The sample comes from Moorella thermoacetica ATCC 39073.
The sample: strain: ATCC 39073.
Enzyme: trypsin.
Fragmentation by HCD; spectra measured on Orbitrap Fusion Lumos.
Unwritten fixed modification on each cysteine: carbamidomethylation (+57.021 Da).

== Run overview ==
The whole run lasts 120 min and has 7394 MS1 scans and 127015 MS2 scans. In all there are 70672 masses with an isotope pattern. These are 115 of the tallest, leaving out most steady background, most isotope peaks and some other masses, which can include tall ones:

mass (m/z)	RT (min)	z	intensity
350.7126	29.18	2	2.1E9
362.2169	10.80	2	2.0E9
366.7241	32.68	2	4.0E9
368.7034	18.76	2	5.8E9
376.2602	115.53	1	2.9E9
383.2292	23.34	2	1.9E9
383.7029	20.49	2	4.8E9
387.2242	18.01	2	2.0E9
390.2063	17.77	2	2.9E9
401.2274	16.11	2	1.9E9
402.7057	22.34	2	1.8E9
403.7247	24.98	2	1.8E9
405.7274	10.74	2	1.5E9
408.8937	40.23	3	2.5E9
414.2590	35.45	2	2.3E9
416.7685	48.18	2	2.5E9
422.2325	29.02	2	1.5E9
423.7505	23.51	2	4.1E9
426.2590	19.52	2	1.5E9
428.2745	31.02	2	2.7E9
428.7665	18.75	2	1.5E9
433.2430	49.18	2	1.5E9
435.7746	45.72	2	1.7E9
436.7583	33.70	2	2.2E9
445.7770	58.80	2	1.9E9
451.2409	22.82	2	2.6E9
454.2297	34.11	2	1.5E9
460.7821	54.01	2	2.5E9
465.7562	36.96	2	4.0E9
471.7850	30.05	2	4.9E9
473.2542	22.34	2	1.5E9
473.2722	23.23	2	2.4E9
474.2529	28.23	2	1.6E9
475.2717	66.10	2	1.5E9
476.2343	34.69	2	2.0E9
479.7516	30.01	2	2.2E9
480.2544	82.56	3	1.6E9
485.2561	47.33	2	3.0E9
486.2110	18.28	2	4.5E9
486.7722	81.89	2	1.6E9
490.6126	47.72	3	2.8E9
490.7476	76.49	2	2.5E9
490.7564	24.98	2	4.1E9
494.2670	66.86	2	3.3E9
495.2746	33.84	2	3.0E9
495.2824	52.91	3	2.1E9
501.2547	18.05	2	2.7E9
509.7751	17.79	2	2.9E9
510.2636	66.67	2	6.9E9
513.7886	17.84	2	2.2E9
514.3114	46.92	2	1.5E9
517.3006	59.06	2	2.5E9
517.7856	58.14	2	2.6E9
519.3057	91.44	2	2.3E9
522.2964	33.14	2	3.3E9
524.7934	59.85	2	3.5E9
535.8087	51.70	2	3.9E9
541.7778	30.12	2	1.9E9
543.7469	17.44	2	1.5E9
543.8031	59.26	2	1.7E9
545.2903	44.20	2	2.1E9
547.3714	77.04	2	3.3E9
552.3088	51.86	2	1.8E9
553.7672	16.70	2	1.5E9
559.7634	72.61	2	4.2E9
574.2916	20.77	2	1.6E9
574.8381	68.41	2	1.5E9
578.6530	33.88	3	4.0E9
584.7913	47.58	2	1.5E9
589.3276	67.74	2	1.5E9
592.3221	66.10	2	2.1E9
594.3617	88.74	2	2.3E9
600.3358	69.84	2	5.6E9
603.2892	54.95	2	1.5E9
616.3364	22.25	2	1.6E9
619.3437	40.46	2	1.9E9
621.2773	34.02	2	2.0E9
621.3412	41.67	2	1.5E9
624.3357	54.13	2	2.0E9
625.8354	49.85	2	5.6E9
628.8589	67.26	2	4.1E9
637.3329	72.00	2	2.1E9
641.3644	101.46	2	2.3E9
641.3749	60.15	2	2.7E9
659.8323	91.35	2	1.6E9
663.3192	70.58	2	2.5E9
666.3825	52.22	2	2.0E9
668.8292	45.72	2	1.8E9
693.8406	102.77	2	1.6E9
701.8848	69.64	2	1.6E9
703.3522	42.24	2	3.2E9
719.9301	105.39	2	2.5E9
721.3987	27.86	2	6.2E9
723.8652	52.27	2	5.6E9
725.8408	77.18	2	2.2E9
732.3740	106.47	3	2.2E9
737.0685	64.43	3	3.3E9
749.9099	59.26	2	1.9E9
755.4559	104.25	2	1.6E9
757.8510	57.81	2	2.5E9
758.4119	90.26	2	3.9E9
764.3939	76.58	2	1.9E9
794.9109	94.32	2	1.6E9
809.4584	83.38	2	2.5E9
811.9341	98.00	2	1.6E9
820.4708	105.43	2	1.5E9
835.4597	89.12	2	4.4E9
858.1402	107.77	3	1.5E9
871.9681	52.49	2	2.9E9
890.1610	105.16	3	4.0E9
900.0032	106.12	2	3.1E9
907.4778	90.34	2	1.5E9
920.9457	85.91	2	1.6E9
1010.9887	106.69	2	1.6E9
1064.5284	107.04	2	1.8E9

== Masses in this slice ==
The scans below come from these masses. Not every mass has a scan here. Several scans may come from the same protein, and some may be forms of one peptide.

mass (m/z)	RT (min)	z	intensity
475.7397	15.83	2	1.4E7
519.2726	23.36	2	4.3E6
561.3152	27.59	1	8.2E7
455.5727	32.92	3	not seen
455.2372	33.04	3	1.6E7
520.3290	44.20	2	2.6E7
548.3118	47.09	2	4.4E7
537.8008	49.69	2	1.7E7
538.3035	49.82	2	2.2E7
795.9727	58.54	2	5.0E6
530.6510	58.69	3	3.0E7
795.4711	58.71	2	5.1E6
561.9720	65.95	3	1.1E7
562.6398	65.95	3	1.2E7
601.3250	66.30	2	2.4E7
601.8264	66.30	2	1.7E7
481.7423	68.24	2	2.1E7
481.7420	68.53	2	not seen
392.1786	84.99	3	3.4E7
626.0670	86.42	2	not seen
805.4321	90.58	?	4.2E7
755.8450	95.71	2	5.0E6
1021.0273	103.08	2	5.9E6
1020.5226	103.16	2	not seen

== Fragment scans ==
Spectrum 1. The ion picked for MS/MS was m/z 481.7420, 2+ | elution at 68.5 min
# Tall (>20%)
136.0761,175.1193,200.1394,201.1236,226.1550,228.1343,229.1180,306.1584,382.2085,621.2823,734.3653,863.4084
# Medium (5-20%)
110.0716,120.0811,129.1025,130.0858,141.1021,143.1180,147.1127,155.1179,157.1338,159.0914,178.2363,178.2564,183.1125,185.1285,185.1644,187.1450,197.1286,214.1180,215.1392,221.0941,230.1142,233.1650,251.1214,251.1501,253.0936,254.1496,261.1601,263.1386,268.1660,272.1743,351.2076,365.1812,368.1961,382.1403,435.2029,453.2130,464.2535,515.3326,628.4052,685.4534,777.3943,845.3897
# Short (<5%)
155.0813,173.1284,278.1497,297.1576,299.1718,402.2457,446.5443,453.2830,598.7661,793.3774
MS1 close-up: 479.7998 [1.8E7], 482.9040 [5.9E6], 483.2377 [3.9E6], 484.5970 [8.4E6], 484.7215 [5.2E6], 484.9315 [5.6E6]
Fragment matches: 734.3653 is y(5), 621.2823 is y(4), 201.1236 is a(2), 229.1180 is b(2), 863.4084 is y(6), 306.1584 is y(2), 175.1193 is y(1), 435.2029 is y(3), 845.3897 is y(6)-H2O, 159.0914 is immonium W
Proposed sequence: VELWEMR (very high)

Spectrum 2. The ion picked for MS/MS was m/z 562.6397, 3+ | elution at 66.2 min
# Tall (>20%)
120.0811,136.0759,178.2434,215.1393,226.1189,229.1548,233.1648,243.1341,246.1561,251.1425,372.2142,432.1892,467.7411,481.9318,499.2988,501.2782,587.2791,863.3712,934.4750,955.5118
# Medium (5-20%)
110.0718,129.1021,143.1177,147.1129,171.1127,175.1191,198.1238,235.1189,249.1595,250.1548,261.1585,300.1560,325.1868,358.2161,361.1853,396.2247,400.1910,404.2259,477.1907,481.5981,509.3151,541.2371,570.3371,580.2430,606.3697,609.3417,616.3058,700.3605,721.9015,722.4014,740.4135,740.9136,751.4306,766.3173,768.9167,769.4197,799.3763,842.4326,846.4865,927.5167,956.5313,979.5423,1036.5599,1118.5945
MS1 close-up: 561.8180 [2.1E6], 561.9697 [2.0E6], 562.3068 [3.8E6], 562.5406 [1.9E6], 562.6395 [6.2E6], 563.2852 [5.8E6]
Fragment matches: 501.2782 is y(5), 120.0811 is immonium F, 251.1425 is y(5)++, 955.5118 is b(9), 616.3058 is y(6), 175.1191 is y(1), 769.4197 is y(15)++ isotope, 404.2259 is y(4), 768.9167 is y(15)++, 740.9136 is y(14)++ isotope, 740.4135 is y(14)++, 842.4326 is b(8)
Proposed sequence: FGPMRPVGLIDPATGR isolated at M+2 (very high)

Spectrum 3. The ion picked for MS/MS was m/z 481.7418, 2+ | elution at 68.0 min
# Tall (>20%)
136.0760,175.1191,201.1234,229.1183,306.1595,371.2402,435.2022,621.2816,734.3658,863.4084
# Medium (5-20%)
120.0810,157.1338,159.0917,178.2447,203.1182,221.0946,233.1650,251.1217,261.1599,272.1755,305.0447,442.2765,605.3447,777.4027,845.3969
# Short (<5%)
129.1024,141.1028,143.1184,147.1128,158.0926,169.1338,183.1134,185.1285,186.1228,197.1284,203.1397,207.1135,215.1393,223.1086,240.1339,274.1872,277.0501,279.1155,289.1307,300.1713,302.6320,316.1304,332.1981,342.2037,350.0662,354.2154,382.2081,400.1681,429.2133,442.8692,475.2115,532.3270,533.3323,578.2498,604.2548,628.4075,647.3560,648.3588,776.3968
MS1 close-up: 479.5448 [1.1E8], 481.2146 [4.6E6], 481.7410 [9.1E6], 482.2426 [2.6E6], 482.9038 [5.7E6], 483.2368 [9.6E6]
Same precursor as scan 1. Shared peaks include that scan's b(2), y(1), y(2), y(3), y(4), y(5) and y(6).
Fragment matches: 734.3658 is y(5), 621.2816 is y(4), 201.1234 is a(2), 229.1183 is b(2), 863.4084 is y(6), 306.1595 is y(2), 435.2022 is y(3), 175.1191 is y(1), 845.3969 is y(6)-H2O, 272.1755 is int(LW-CO), 159.0917 is immonium W, 300.1713 is int(LW), 158.0926 is y(1)-NH3, 289.1307 is y(2)-NH3, 302.6320 is y(4)-NH3++, 429.2133 is int(ELW), 604.2548 is y(4)-NH3, 316.1304 is int(WE), 342.2037 is b(3)
Proposed sequence: VELWEMR (very high)

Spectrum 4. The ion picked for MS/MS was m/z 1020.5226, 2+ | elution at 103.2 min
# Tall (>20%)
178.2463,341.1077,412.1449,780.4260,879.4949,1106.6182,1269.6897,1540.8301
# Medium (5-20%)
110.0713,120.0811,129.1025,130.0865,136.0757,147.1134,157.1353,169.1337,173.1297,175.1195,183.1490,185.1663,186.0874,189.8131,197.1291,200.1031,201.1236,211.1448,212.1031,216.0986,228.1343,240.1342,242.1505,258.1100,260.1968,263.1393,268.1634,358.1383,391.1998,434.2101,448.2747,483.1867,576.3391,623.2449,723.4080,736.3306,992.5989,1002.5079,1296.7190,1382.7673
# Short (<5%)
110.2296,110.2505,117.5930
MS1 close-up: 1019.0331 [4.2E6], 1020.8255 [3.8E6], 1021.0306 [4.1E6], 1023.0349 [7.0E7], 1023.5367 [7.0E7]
Fragment matches: 780.4260 is y(7), 341.1077 is b(3)-NH3, 412.1449 is b(4)-NH3, 1540.8301 is y(14), 1106.6182 is y(10), 879.4949 is y(8), 1269.6897 is y(11), 136.0757 is immonium Y, 358.1383 is b(3), 147.1134 is y(1), 483.1867 is b(5)-NH3, 1382.7673 is y(12), 120.0811 is immonium F, 448.2747 is y(4), 228.1343 is int(NL), 723.4080 is y(6), 200.1031 is int(AAG), 129.1025 is y(1)-H2O, 391.1998 is int(LYN), 576.3391 is y(5), 130.0865 is y(1)-NH3, 201.1236 is int(SL), 186.0874 is int(NA), 260.1968 is y(2), 216.0986 is a(2), 173.1297 is int(SL-CO)
Proposed sequence: QDNAAGTLYNLVGFQTSLK (very high)

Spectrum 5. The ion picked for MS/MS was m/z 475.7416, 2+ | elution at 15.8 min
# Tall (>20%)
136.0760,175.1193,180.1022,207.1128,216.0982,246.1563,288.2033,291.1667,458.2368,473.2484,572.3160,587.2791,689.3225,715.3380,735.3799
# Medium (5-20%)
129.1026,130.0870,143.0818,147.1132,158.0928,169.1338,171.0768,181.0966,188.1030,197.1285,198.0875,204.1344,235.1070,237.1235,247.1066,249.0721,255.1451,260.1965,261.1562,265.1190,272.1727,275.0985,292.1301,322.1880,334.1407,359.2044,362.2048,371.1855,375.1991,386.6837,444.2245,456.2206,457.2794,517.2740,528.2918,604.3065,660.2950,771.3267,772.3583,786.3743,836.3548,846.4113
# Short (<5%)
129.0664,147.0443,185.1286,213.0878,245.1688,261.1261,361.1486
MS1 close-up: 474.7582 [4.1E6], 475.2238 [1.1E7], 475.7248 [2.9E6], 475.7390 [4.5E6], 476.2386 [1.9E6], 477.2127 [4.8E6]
Fragment matches: 136.0760 is immonium Y, 572.3160 is y(5), 735.3799 is y(6), 175.1193 is y(1), 473.2484 is y(4), 216.0982 is b(2), 188.1030 is a(2), 255.1451 is y(2)-NH3, 158.0928 is y(1)-NH3, 198.0875 is b(2)-H2O, 359.2044 is y(3), 272.1727 is y(2), 456.2206 is y(4)-NH3, 361.1486 is b(3)-H2O
Proposed sequence: NTYVNSPR (high)

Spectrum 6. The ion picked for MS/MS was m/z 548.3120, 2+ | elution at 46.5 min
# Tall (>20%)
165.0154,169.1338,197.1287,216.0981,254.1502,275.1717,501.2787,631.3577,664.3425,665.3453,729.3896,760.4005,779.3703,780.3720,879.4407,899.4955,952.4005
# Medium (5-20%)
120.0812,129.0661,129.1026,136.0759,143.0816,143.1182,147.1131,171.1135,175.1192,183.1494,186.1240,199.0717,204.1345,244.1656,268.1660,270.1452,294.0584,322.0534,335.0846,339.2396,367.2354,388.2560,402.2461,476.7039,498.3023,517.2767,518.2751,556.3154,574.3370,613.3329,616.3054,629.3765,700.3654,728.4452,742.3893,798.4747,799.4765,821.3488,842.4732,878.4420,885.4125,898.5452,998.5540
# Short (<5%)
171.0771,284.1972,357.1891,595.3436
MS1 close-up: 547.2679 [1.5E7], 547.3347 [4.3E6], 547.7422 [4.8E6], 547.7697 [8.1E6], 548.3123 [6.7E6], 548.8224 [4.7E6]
Fragment matches: 501.2787 is y(5), 899.4955 is y(9), 169.1338 is a(2), 197.1287 is b(2), 254.1502 is b(3), 729.3896 is y(7), 367.2354 is b(4), 339.2396 is a(4), 616.3054 is y(6), 175.1192 is y(1), 270.1452 is int(PAT), 842.4732 is y(8), 595.3436 is b(6), 284.1972 is int(GLI)
Proposed sequence: PVGLIDPATGR (very high)

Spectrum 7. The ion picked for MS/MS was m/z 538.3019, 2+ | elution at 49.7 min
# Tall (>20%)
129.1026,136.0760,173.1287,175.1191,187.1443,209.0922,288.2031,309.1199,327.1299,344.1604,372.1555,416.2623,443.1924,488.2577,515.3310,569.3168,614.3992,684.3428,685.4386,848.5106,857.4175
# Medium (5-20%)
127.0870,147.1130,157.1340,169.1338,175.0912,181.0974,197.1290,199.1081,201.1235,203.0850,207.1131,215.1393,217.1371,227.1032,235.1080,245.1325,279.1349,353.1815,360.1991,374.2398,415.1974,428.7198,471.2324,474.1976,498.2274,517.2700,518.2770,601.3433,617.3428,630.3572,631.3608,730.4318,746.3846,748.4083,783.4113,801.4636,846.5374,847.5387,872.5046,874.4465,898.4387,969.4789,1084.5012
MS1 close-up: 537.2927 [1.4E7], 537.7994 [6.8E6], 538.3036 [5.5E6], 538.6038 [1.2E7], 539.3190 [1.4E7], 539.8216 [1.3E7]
Fragment matches: 515.3310 is y(4), 136.0760 is immonium Y, 614.3992 is y(5), 685.4386 is y(6), 175.1191 is y(1), 372.1555 is b(3)-H2O, 443.1924 is b(4)-H2O, 416.2623 is y(3), 288.2031 is y(2), 209.0922 is b(2)-H2O, 227.1032 is b(2), 199.1081 is a(2)
Proposed sequence: EPYAVVQLR isolated at M+1 (very high)

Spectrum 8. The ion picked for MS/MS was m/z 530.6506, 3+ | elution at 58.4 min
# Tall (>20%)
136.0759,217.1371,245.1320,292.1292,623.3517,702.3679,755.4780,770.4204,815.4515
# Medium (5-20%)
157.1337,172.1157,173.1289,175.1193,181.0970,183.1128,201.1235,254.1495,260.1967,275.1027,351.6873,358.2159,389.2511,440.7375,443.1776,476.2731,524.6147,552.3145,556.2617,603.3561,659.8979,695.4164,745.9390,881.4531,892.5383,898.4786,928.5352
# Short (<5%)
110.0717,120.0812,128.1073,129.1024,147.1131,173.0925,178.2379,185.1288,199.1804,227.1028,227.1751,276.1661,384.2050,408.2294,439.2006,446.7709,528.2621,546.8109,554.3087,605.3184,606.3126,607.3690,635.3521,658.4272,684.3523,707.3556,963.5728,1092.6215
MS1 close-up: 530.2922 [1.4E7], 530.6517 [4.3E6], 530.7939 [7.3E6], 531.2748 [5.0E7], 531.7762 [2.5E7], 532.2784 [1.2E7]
Fragment matches: 755.4780 is y(7), 603.3561 is y(11)++, 695.4164 is y(13)++, 173.1289 is a(2), 892.5383 is y(8), 175.1193 is y(1), 201.1235 is b(2), 254.1495 is b(3)-H2O, 745.9390 is y(14)++, 659.8979 is y(12)++, 183.1128 is b(2)-H2O, 963.5728 is y(9), 1092.6215 is y(10), 446.7709 is y(8)++, 110.0717 is immonium H, 658.4272 is y(6), 546.8109 is y(10)++
Proposed sequence: VTAILEAHPGITVIR (very high)
Probably co-isolated: MLLPETDLK (2+), giving 147.1131 is y(1), 245.1320 is b(2), 260.1967 is y(2), 358.2159 is b(3), 476.2731 is y(4), 605.3184 is y(5), 702.3679 is y(6), 815.4515 is y(7), 928.5352 is y(8)

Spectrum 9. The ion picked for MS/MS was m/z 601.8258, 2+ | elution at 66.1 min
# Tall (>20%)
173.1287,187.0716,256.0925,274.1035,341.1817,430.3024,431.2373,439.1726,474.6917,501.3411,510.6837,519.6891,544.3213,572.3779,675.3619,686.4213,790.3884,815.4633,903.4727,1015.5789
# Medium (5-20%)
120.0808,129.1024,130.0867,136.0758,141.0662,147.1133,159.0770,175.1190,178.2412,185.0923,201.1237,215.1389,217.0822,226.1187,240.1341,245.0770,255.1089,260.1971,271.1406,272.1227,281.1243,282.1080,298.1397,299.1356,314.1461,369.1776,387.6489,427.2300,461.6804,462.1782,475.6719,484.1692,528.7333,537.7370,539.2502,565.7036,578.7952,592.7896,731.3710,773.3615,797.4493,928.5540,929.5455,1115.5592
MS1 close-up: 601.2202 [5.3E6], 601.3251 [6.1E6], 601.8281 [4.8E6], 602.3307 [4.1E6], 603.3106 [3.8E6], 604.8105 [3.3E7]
Fragment matches: 815.4633 is y(8), 686.4213 is y(7), 274.1035 is b(3), 187.0716 is b(2), 501.3411 is y(5), 256.0925 is b(3)-H2O, 430.3024 is y(4), 572.3779 is y(6), 1015.5789 is y(10), 260.1971 is y(2), 147.1133 is y(1), 159.0770 is a(2), 928.5540 is y(9), 129.1024 is y(1)-H2O, 797.4493 is y(8)-H2O, 369.1776 is b(4)-H2O, 130.0867 is y(1)-NH3, 314.1461 is int(NAAG)
Proposed sequence: ADSLENAAGLLK isolated at M+1 (very high)

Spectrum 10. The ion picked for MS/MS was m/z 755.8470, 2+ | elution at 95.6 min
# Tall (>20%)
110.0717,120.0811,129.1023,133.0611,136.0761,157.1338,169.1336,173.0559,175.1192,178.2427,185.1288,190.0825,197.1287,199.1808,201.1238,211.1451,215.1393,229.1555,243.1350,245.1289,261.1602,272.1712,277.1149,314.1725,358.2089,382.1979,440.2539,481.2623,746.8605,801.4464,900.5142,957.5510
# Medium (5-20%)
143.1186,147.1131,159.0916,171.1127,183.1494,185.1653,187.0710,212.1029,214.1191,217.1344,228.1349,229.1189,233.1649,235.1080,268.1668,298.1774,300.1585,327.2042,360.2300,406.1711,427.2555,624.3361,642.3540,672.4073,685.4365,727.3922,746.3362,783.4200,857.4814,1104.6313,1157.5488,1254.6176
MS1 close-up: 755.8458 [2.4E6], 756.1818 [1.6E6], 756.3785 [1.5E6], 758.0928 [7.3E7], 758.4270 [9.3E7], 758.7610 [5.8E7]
Fragment matches: 120.0811 is immonium F, 133.0611 is y(1), 185.1288 is b(2), 157.1338 is a(2), 314.1725 is b(3), 190.0825 is y(2), 173.0559 is y(2)-NH3, 277.1149 is y(3), 159.0916 is immonium W, 406.1711 is y(4)-H2O, 427.2555 is b(4)
Proposed sequence: ALEIWNSSGEFSGN (high)

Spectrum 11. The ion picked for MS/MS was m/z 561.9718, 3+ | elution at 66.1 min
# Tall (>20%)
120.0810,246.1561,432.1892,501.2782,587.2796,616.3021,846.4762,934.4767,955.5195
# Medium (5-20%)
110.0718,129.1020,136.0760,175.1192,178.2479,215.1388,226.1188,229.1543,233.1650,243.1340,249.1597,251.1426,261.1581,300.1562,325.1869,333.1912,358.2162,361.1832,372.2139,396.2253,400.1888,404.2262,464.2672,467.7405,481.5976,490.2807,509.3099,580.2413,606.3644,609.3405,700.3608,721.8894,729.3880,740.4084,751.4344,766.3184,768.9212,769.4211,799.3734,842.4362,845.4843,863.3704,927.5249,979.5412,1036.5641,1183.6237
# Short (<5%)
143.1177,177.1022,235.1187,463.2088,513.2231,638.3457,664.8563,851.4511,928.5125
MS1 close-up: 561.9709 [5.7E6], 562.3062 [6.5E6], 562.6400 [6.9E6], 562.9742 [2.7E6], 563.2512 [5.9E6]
Relative to scan 6, the neutral mass is about 588.28 Da heavier. The peaks in common include scan 6's y(1), y(5), y(6) and y(7). Shifted by that mass: scan 6's b(3) to 842.4362 (b(8) here), b(4) to 955.5195 (b(9) here), b(6) to 1183.6237 (b(11) here).
Fragment matches: 501.2782 is y(5), 120.0810 is immonium F, 955.5195 is b(9), 616.3021 is y(6), 251.1426 is y(5)++, 769.4211 is y(15)++ isotope, 768.9212 is y(15)++, 740.4084 is y(14)++, 927.5249 is a(9), 842.4362 is b(8), 404.2262 is y(4), 175.1192 is y(1), 1183.6237 is b(11), 333.1912 is y(3), 729.3880 is y(7), 177.1022 is a(2), 638.3457 is int(PMRPVG)
Proposed sequence: FGPMRPVGLIDPATGR (very high)

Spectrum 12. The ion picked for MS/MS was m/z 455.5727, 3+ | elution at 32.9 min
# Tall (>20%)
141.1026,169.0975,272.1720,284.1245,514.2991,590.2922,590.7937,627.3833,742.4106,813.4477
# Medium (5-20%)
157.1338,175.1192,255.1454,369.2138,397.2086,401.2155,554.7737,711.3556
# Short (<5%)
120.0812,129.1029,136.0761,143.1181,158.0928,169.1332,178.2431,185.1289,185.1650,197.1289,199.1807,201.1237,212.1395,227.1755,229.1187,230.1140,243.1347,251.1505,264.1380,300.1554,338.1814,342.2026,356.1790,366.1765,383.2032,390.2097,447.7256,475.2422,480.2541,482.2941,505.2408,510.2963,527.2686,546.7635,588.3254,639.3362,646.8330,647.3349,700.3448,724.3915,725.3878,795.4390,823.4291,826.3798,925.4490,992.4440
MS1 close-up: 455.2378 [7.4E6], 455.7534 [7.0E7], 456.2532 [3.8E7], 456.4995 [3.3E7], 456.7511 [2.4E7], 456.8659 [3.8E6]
Fragment matches: 590.7937 is y(10)++ isotope, 590.2922 is y(10)++, 157.1338 is a(2), 175.1192 is y(1), 554.7737 is y(9)++, 185.1289 is b(2), 447.7256 is y(7)++, 505.2408 is y(8)++, 158.0928 is y(1)-NH3, 647.3349 is y(11)++ isotope, 120.0812 is immonium F, 480.2541 is y(4), 646.8330 is y(11)++, 992.4440 is y(8)-NH3
Proposed sequence: ALAVDREEFASR isolated at M+1 (high)

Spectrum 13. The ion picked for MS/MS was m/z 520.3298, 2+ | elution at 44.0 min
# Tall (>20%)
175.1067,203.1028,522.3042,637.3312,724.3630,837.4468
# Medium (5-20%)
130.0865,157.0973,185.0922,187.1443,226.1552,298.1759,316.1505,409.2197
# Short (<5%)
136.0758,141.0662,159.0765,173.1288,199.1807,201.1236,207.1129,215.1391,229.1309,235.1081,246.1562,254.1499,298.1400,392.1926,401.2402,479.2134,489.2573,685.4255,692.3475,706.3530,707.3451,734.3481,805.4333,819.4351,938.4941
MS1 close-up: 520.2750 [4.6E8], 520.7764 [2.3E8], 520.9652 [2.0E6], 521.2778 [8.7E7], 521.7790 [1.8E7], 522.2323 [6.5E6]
Fragment matches: 130.0865 is y(1)-NH3, 685.4255 is y(6), 199.1807 is a(2)
Proposed sequence: LLQPTLQVK (low)
Probably co-isolated: TTISDIYAR (2+), giving 203.1028 is b(2), 246.1562 is y(2), 409.2197 is y(3), 522.3042 is y(4), 637.3312 is y(5), 724.3630 is y(6), 837.4468 is y(7), 938.4941 is y(8)

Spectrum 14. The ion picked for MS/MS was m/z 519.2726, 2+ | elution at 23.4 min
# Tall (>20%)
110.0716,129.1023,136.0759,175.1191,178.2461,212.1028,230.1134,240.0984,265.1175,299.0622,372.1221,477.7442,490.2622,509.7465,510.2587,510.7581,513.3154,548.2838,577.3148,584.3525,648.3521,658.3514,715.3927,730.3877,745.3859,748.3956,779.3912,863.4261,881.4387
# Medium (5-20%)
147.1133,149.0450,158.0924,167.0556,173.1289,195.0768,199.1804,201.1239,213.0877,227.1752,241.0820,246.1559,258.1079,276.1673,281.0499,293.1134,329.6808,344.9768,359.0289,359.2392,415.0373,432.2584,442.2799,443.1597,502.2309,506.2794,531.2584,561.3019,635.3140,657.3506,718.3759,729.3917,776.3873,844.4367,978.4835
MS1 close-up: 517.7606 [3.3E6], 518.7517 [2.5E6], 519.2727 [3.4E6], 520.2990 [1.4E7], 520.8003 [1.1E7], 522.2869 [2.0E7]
Fragment matches: none
Proposed sequence: no peptide assigned
Several fragments fit a peptide of similar m/z: QEMAAM[+15.9949]LAR (2+), giving 175.1191 is y(1), 246.1559 is y(2), 258.1079 is b(2), 359.2392 is y(3), 506.2794 is y(4), 577.3148 is y(5), 648.3521 is y(6), 779.3912 is y(7)

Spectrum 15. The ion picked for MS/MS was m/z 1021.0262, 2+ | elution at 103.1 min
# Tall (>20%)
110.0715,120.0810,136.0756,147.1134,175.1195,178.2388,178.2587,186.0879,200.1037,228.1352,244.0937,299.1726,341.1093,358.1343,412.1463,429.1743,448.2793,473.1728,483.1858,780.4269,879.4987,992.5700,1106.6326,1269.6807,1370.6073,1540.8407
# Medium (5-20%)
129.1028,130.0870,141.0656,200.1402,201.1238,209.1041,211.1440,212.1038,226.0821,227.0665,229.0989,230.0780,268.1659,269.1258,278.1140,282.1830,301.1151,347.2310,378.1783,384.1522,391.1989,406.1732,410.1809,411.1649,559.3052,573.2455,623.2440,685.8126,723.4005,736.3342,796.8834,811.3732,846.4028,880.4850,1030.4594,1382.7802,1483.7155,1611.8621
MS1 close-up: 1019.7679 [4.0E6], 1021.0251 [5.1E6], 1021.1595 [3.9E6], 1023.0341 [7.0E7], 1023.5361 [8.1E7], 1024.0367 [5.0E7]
Fragment matches: 780.4269 is y(7), 341.1093 is b(3)-NH3, 412.1463 is b(4)-NH3, 448.2793 is y(4), 879.4987 is y(8), 136.0756 is immonium Y, 1269.6807 is y(11), 228.1352 is int(NL), 358.1343 is b(3), 483.1858 is b(5)-NH3, 1106.6326 is y(10), 1540.8407 is y(14), 244.0937 is b(2), 186.0879 is int(NA), 147.1134 is y(1), 992.5700 is y(9), 429.1743 is b(4), 200.1037 is int(AAG), 120.0810 is immonium F, 129.1028 is y(1)-H2O, 347.2310 is y(3), 391.1989 is int(LYN), 411.1649 is b(4)-H2O, 226.0821 is b(2)-H2O, 723.4005 is y(6), 278.1140 is int(YN), 301.1151 is int(DNA), 1611.8621 is y(15), 1382.7802 is y(12), 227.0665 is b(2)-NH3, 559.3052 is y(5)-NH3, 200.1402 is int(NL-CO), 201.1238 is int(SL), 1030.4594 is b(10)-H2O, 130.0870 is y(1)-NH3, 230.0780 is int(DN)
Proposed sequence: QDNAAGTLYNLVGFQTSLK isolated at M+1 (very high)

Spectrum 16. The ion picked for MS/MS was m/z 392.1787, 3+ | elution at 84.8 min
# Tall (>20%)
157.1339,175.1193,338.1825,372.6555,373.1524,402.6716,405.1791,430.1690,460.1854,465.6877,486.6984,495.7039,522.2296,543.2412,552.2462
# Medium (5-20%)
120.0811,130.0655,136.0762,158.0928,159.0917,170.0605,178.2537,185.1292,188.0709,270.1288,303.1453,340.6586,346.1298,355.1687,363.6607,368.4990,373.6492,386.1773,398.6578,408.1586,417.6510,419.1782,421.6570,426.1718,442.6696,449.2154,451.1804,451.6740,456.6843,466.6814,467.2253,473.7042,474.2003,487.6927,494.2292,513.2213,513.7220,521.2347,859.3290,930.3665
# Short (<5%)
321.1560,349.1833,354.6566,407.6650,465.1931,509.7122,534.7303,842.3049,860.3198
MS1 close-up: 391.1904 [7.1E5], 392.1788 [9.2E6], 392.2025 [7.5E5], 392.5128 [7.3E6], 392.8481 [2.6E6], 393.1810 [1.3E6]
Fragment matches: none
Proposed sequence: none found

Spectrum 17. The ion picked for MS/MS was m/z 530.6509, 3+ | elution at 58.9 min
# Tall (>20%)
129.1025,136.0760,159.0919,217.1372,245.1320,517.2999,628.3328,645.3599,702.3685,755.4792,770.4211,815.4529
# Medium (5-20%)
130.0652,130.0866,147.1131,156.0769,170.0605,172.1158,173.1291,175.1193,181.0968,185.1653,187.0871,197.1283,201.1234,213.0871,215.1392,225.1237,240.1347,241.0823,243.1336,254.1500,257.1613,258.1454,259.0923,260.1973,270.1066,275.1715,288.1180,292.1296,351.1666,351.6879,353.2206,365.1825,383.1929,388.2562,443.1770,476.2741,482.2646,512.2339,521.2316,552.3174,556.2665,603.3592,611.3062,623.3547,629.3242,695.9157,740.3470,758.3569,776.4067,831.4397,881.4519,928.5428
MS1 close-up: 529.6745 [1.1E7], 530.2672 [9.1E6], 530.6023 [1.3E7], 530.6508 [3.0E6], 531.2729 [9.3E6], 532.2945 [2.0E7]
The same precursor as scan 8 and at about the same time. The peaks in common include scan 8's b(2), y(1), y(7) and y(11)++.
Fragment matches: 755.4792 is y(7), 175.1193 is y(1), 173.1291 is a(2), 254.1500 is b(3)-H2O, 603.3592 is y(11)++, 201.1234 is b(2)
Proposed sequence: VTAILEAHPGITVIR (high)

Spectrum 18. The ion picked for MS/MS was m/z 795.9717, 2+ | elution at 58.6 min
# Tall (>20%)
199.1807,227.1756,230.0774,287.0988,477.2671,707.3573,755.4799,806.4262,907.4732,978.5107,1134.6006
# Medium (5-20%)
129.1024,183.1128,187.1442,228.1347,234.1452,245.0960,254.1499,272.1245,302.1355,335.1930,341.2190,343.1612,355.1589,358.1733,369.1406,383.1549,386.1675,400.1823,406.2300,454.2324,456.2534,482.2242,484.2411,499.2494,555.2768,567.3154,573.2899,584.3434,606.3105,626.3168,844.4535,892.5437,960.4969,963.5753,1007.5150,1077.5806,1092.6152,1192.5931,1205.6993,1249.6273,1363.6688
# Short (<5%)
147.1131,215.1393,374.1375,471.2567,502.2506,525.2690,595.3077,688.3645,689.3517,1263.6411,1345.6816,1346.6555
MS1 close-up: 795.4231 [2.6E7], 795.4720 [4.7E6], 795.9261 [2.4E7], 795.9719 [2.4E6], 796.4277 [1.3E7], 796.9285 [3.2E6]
Fragment matches: 755.4799 is y(7), 254.1499 is b(3)-H2O, 963.5753 is y(9), 892.5437 is y(8), 1092.6152 is y(10), 1205.6993 is y(11), 183.1128 is b(2)-H2O
Proposed sequence: VTAILEAHPGITVIR isolated at M+1 (high)

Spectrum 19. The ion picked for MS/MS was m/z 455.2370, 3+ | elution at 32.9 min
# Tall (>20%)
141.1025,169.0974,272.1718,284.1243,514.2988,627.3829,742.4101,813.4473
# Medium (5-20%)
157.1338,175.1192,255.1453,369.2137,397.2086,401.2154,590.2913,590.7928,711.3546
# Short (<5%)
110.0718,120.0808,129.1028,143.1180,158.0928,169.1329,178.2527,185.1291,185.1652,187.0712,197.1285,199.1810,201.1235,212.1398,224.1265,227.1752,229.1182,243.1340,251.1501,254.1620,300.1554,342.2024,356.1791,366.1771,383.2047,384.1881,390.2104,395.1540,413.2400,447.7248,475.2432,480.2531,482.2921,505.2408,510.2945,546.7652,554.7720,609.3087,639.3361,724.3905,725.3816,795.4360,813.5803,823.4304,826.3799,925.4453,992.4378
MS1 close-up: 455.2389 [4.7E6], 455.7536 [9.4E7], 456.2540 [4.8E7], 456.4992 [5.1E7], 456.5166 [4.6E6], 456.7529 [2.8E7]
Fragment matches: 590.7928 is y(10)++ isotope, 590.2913 is y(10)++, 175.1192 is y(1), 157.1338 is a(2), 554.7720 is y(9)++, 447.7248 is y(7)++, 158.0928 is y(1)-NH3, 185.1291 is b(2), 505.2408 is y(8)++, 609.3087 is y(5), 120.0808 is immonium F, 480.2531 is y(4), 992.4378 is y(8)-NH3
Proposed sequence: ALAVDREEFASR (high)

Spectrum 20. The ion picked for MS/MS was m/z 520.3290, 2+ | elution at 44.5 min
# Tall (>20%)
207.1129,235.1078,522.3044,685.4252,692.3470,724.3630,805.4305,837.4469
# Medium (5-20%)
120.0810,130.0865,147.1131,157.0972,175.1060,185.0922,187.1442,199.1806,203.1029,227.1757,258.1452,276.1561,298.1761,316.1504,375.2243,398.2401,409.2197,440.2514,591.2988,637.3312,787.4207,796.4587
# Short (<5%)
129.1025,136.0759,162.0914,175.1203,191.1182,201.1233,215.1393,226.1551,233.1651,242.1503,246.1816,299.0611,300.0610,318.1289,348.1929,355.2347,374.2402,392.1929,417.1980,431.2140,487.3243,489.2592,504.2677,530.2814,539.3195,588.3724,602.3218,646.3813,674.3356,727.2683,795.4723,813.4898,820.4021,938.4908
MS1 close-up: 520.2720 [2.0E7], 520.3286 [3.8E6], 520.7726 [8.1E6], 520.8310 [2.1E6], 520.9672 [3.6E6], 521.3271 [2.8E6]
Fragment matches: 685.4252 is y(6), 199.1806 is a(2), 398.2401 is y(7)-H2O++, 130.0865 is y(1)-NH3, 796.4587 is y(7)-NH3, 147.1131 is y(1), 227.1757 is b(2), 129.1025 is y(1)-H2O, 588.3724 is y(5), 246.1816 is y(2), 795.4723 is y(7)-H2O, 487.3243 is y(4), 374.2402 is y(3), 813.4898 is y(7), 355.2347 is b(3)
Proposed sequence: LLQPTLQVK (very high)
Probably co-isolated: TTISDIYAR (2+), giving 175.1203 is y(1), 203.1029 is b(2), 409.2197 is y(3), 522.3044 is y(4), 637.3312 is y(5), 724.3630 is y(6), 837.4469 is y(7), 938.4908 is y(8)

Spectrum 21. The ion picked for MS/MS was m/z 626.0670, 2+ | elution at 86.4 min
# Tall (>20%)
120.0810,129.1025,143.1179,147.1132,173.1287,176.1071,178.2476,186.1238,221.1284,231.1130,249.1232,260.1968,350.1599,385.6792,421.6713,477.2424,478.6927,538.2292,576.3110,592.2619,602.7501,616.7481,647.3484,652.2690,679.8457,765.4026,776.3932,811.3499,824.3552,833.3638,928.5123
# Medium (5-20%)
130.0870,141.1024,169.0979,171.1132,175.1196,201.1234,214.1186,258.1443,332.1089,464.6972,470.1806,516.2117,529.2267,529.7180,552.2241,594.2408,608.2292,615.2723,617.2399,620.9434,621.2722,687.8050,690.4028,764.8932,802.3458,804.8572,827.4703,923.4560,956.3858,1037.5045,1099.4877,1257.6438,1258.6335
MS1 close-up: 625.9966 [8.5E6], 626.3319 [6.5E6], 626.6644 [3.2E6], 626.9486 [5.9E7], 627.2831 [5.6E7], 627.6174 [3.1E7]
Fragment matches: none
Proposed sequence: unidentified

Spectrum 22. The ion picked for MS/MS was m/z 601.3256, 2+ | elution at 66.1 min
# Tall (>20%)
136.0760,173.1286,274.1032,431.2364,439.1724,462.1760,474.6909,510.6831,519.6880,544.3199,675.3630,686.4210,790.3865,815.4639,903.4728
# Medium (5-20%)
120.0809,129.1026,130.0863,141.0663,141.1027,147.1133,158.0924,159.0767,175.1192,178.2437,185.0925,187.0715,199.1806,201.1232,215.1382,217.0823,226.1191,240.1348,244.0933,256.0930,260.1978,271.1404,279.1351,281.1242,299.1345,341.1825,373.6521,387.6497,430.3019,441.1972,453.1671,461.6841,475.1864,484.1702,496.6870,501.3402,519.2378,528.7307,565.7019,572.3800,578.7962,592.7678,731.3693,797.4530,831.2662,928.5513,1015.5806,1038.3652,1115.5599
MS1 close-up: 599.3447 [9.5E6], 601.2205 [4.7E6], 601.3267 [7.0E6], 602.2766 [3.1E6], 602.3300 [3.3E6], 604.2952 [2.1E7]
Fragment matches: 815.4639 is y(8), 686.4210 is y(7), 274.1032 is b(3), 187.0715 is b(2), 256.0930 is b(3)-H2O, 501.3402 is y(5), 572.3800 is y(6), 1015.5806 is y(10), 430.3019 is y(4), 928.5513 is y(9), 147.1133 is y(1), 129.1026 is y(1)-H2O, 797.4530 is y(8)-H2O, 260.1978 is y(2), 159.0767 is a(2), 130.0863 is y(1)-NH3
Proposed sequence: ADSLENAAGLLK (very high)

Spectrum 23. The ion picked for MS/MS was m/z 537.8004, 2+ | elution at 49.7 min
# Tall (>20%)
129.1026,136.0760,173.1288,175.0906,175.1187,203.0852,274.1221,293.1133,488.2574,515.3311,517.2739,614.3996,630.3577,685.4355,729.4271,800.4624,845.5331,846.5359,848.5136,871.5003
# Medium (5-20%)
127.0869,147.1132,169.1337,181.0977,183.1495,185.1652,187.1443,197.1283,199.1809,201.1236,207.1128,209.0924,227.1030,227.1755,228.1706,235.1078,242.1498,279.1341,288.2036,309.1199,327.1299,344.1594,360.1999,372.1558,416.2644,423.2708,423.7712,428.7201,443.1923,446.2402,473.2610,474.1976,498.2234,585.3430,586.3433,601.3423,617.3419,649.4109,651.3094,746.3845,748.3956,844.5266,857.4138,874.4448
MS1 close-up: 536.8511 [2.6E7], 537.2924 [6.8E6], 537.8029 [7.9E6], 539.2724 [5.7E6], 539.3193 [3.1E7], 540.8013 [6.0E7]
Fragment matches: 515.3311 is y(4), 614.3996 is y(5), 136.0760 is immonium Y, 685.4355 is y(6), 175.1187 is y(1), 443.1923 is b(4)-H2O, 372.1558 is b(3)-H2O, 416.2644 is y(3), 288.2036 is y(2), 209.0924 is b(2)-H2O, 227.1030 is b(2)
Proposed sequence: EPYAVVQLR (very high)
Probably co-isolated: AMAAVLAAAER (2+), giving 203.0852 is b(2), 274.1221 is b(3), 446.2402 is y(4), 517.2739 is y(5), 630.3577 is y(6), 729.4271 is y(7), 800.4624 is y(8), 871.5003 is y(9)

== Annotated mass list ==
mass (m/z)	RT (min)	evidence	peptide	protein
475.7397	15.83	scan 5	NTYVNSPR	trmFO
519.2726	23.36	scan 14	unlabelled	-
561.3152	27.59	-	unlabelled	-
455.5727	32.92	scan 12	ALAVDREEFASR isolated at M+1	trmFO
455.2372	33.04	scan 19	ALAVDREEFASR	trmFO
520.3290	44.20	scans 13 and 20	LLQPTLQVK	trmFO
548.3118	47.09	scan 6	PVGLIDPATGR	trmFO
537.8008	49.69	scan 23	EPYAVVQLR	trmFO
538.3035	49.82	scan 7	EPYAVVQLR isolated at M+1	trmFO
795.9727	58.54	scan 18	VTAILEAHPGITVIR isolated at M+1	trmFO
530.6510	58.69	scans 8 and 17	VTAILEAHPGITVIR	trmFO
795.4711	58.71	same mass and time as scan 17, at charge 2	VTAILEAHPGITVIR	trmFO
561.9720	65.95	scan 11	FGPMRPVGLIDPATGR	trmFO
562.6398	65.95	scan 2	FGPMRPVGLIDPATGR isolated at M+2	trmFO
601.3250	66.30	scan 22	ADSLENAAGLLK	trmFO
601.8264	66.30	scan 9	ADSLENAAGLLK isolated at M+1	trmFO
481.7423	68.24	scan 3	VELWEMR	trmFO
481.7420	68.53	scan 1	VELWEMR	trmFO
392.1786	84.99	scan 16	unlabelled	-
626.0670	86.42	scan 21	unlabelled	-
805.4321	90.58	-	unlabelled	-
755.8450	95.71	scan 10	ALEIWNSSGEFSGN	trmFO
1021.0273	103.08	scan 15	QDNAAGTLYNLVGFQTSLK isolated at M+1	trmFO
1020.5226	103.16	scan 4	QDNAAGTLYNLVGFQTSLK	trmFO

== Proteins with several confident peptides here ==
- Scans 1, 2, 3, 4, 5, 6, 7, 8, 9, 10, 11, 12, 15, 17, 18, 19, 20, 22 and 23: 11 peptides of Methylenetetrahydrofolate--tRNA-(uracil-5-)-methyltransferase TrmFO (trmFO, Q2RJP8). These scans cover residues 28-34, 58-69, 93-119, 242-285, 313-329 and 424-437 of its 437 residues. Scan 13 may belong here too.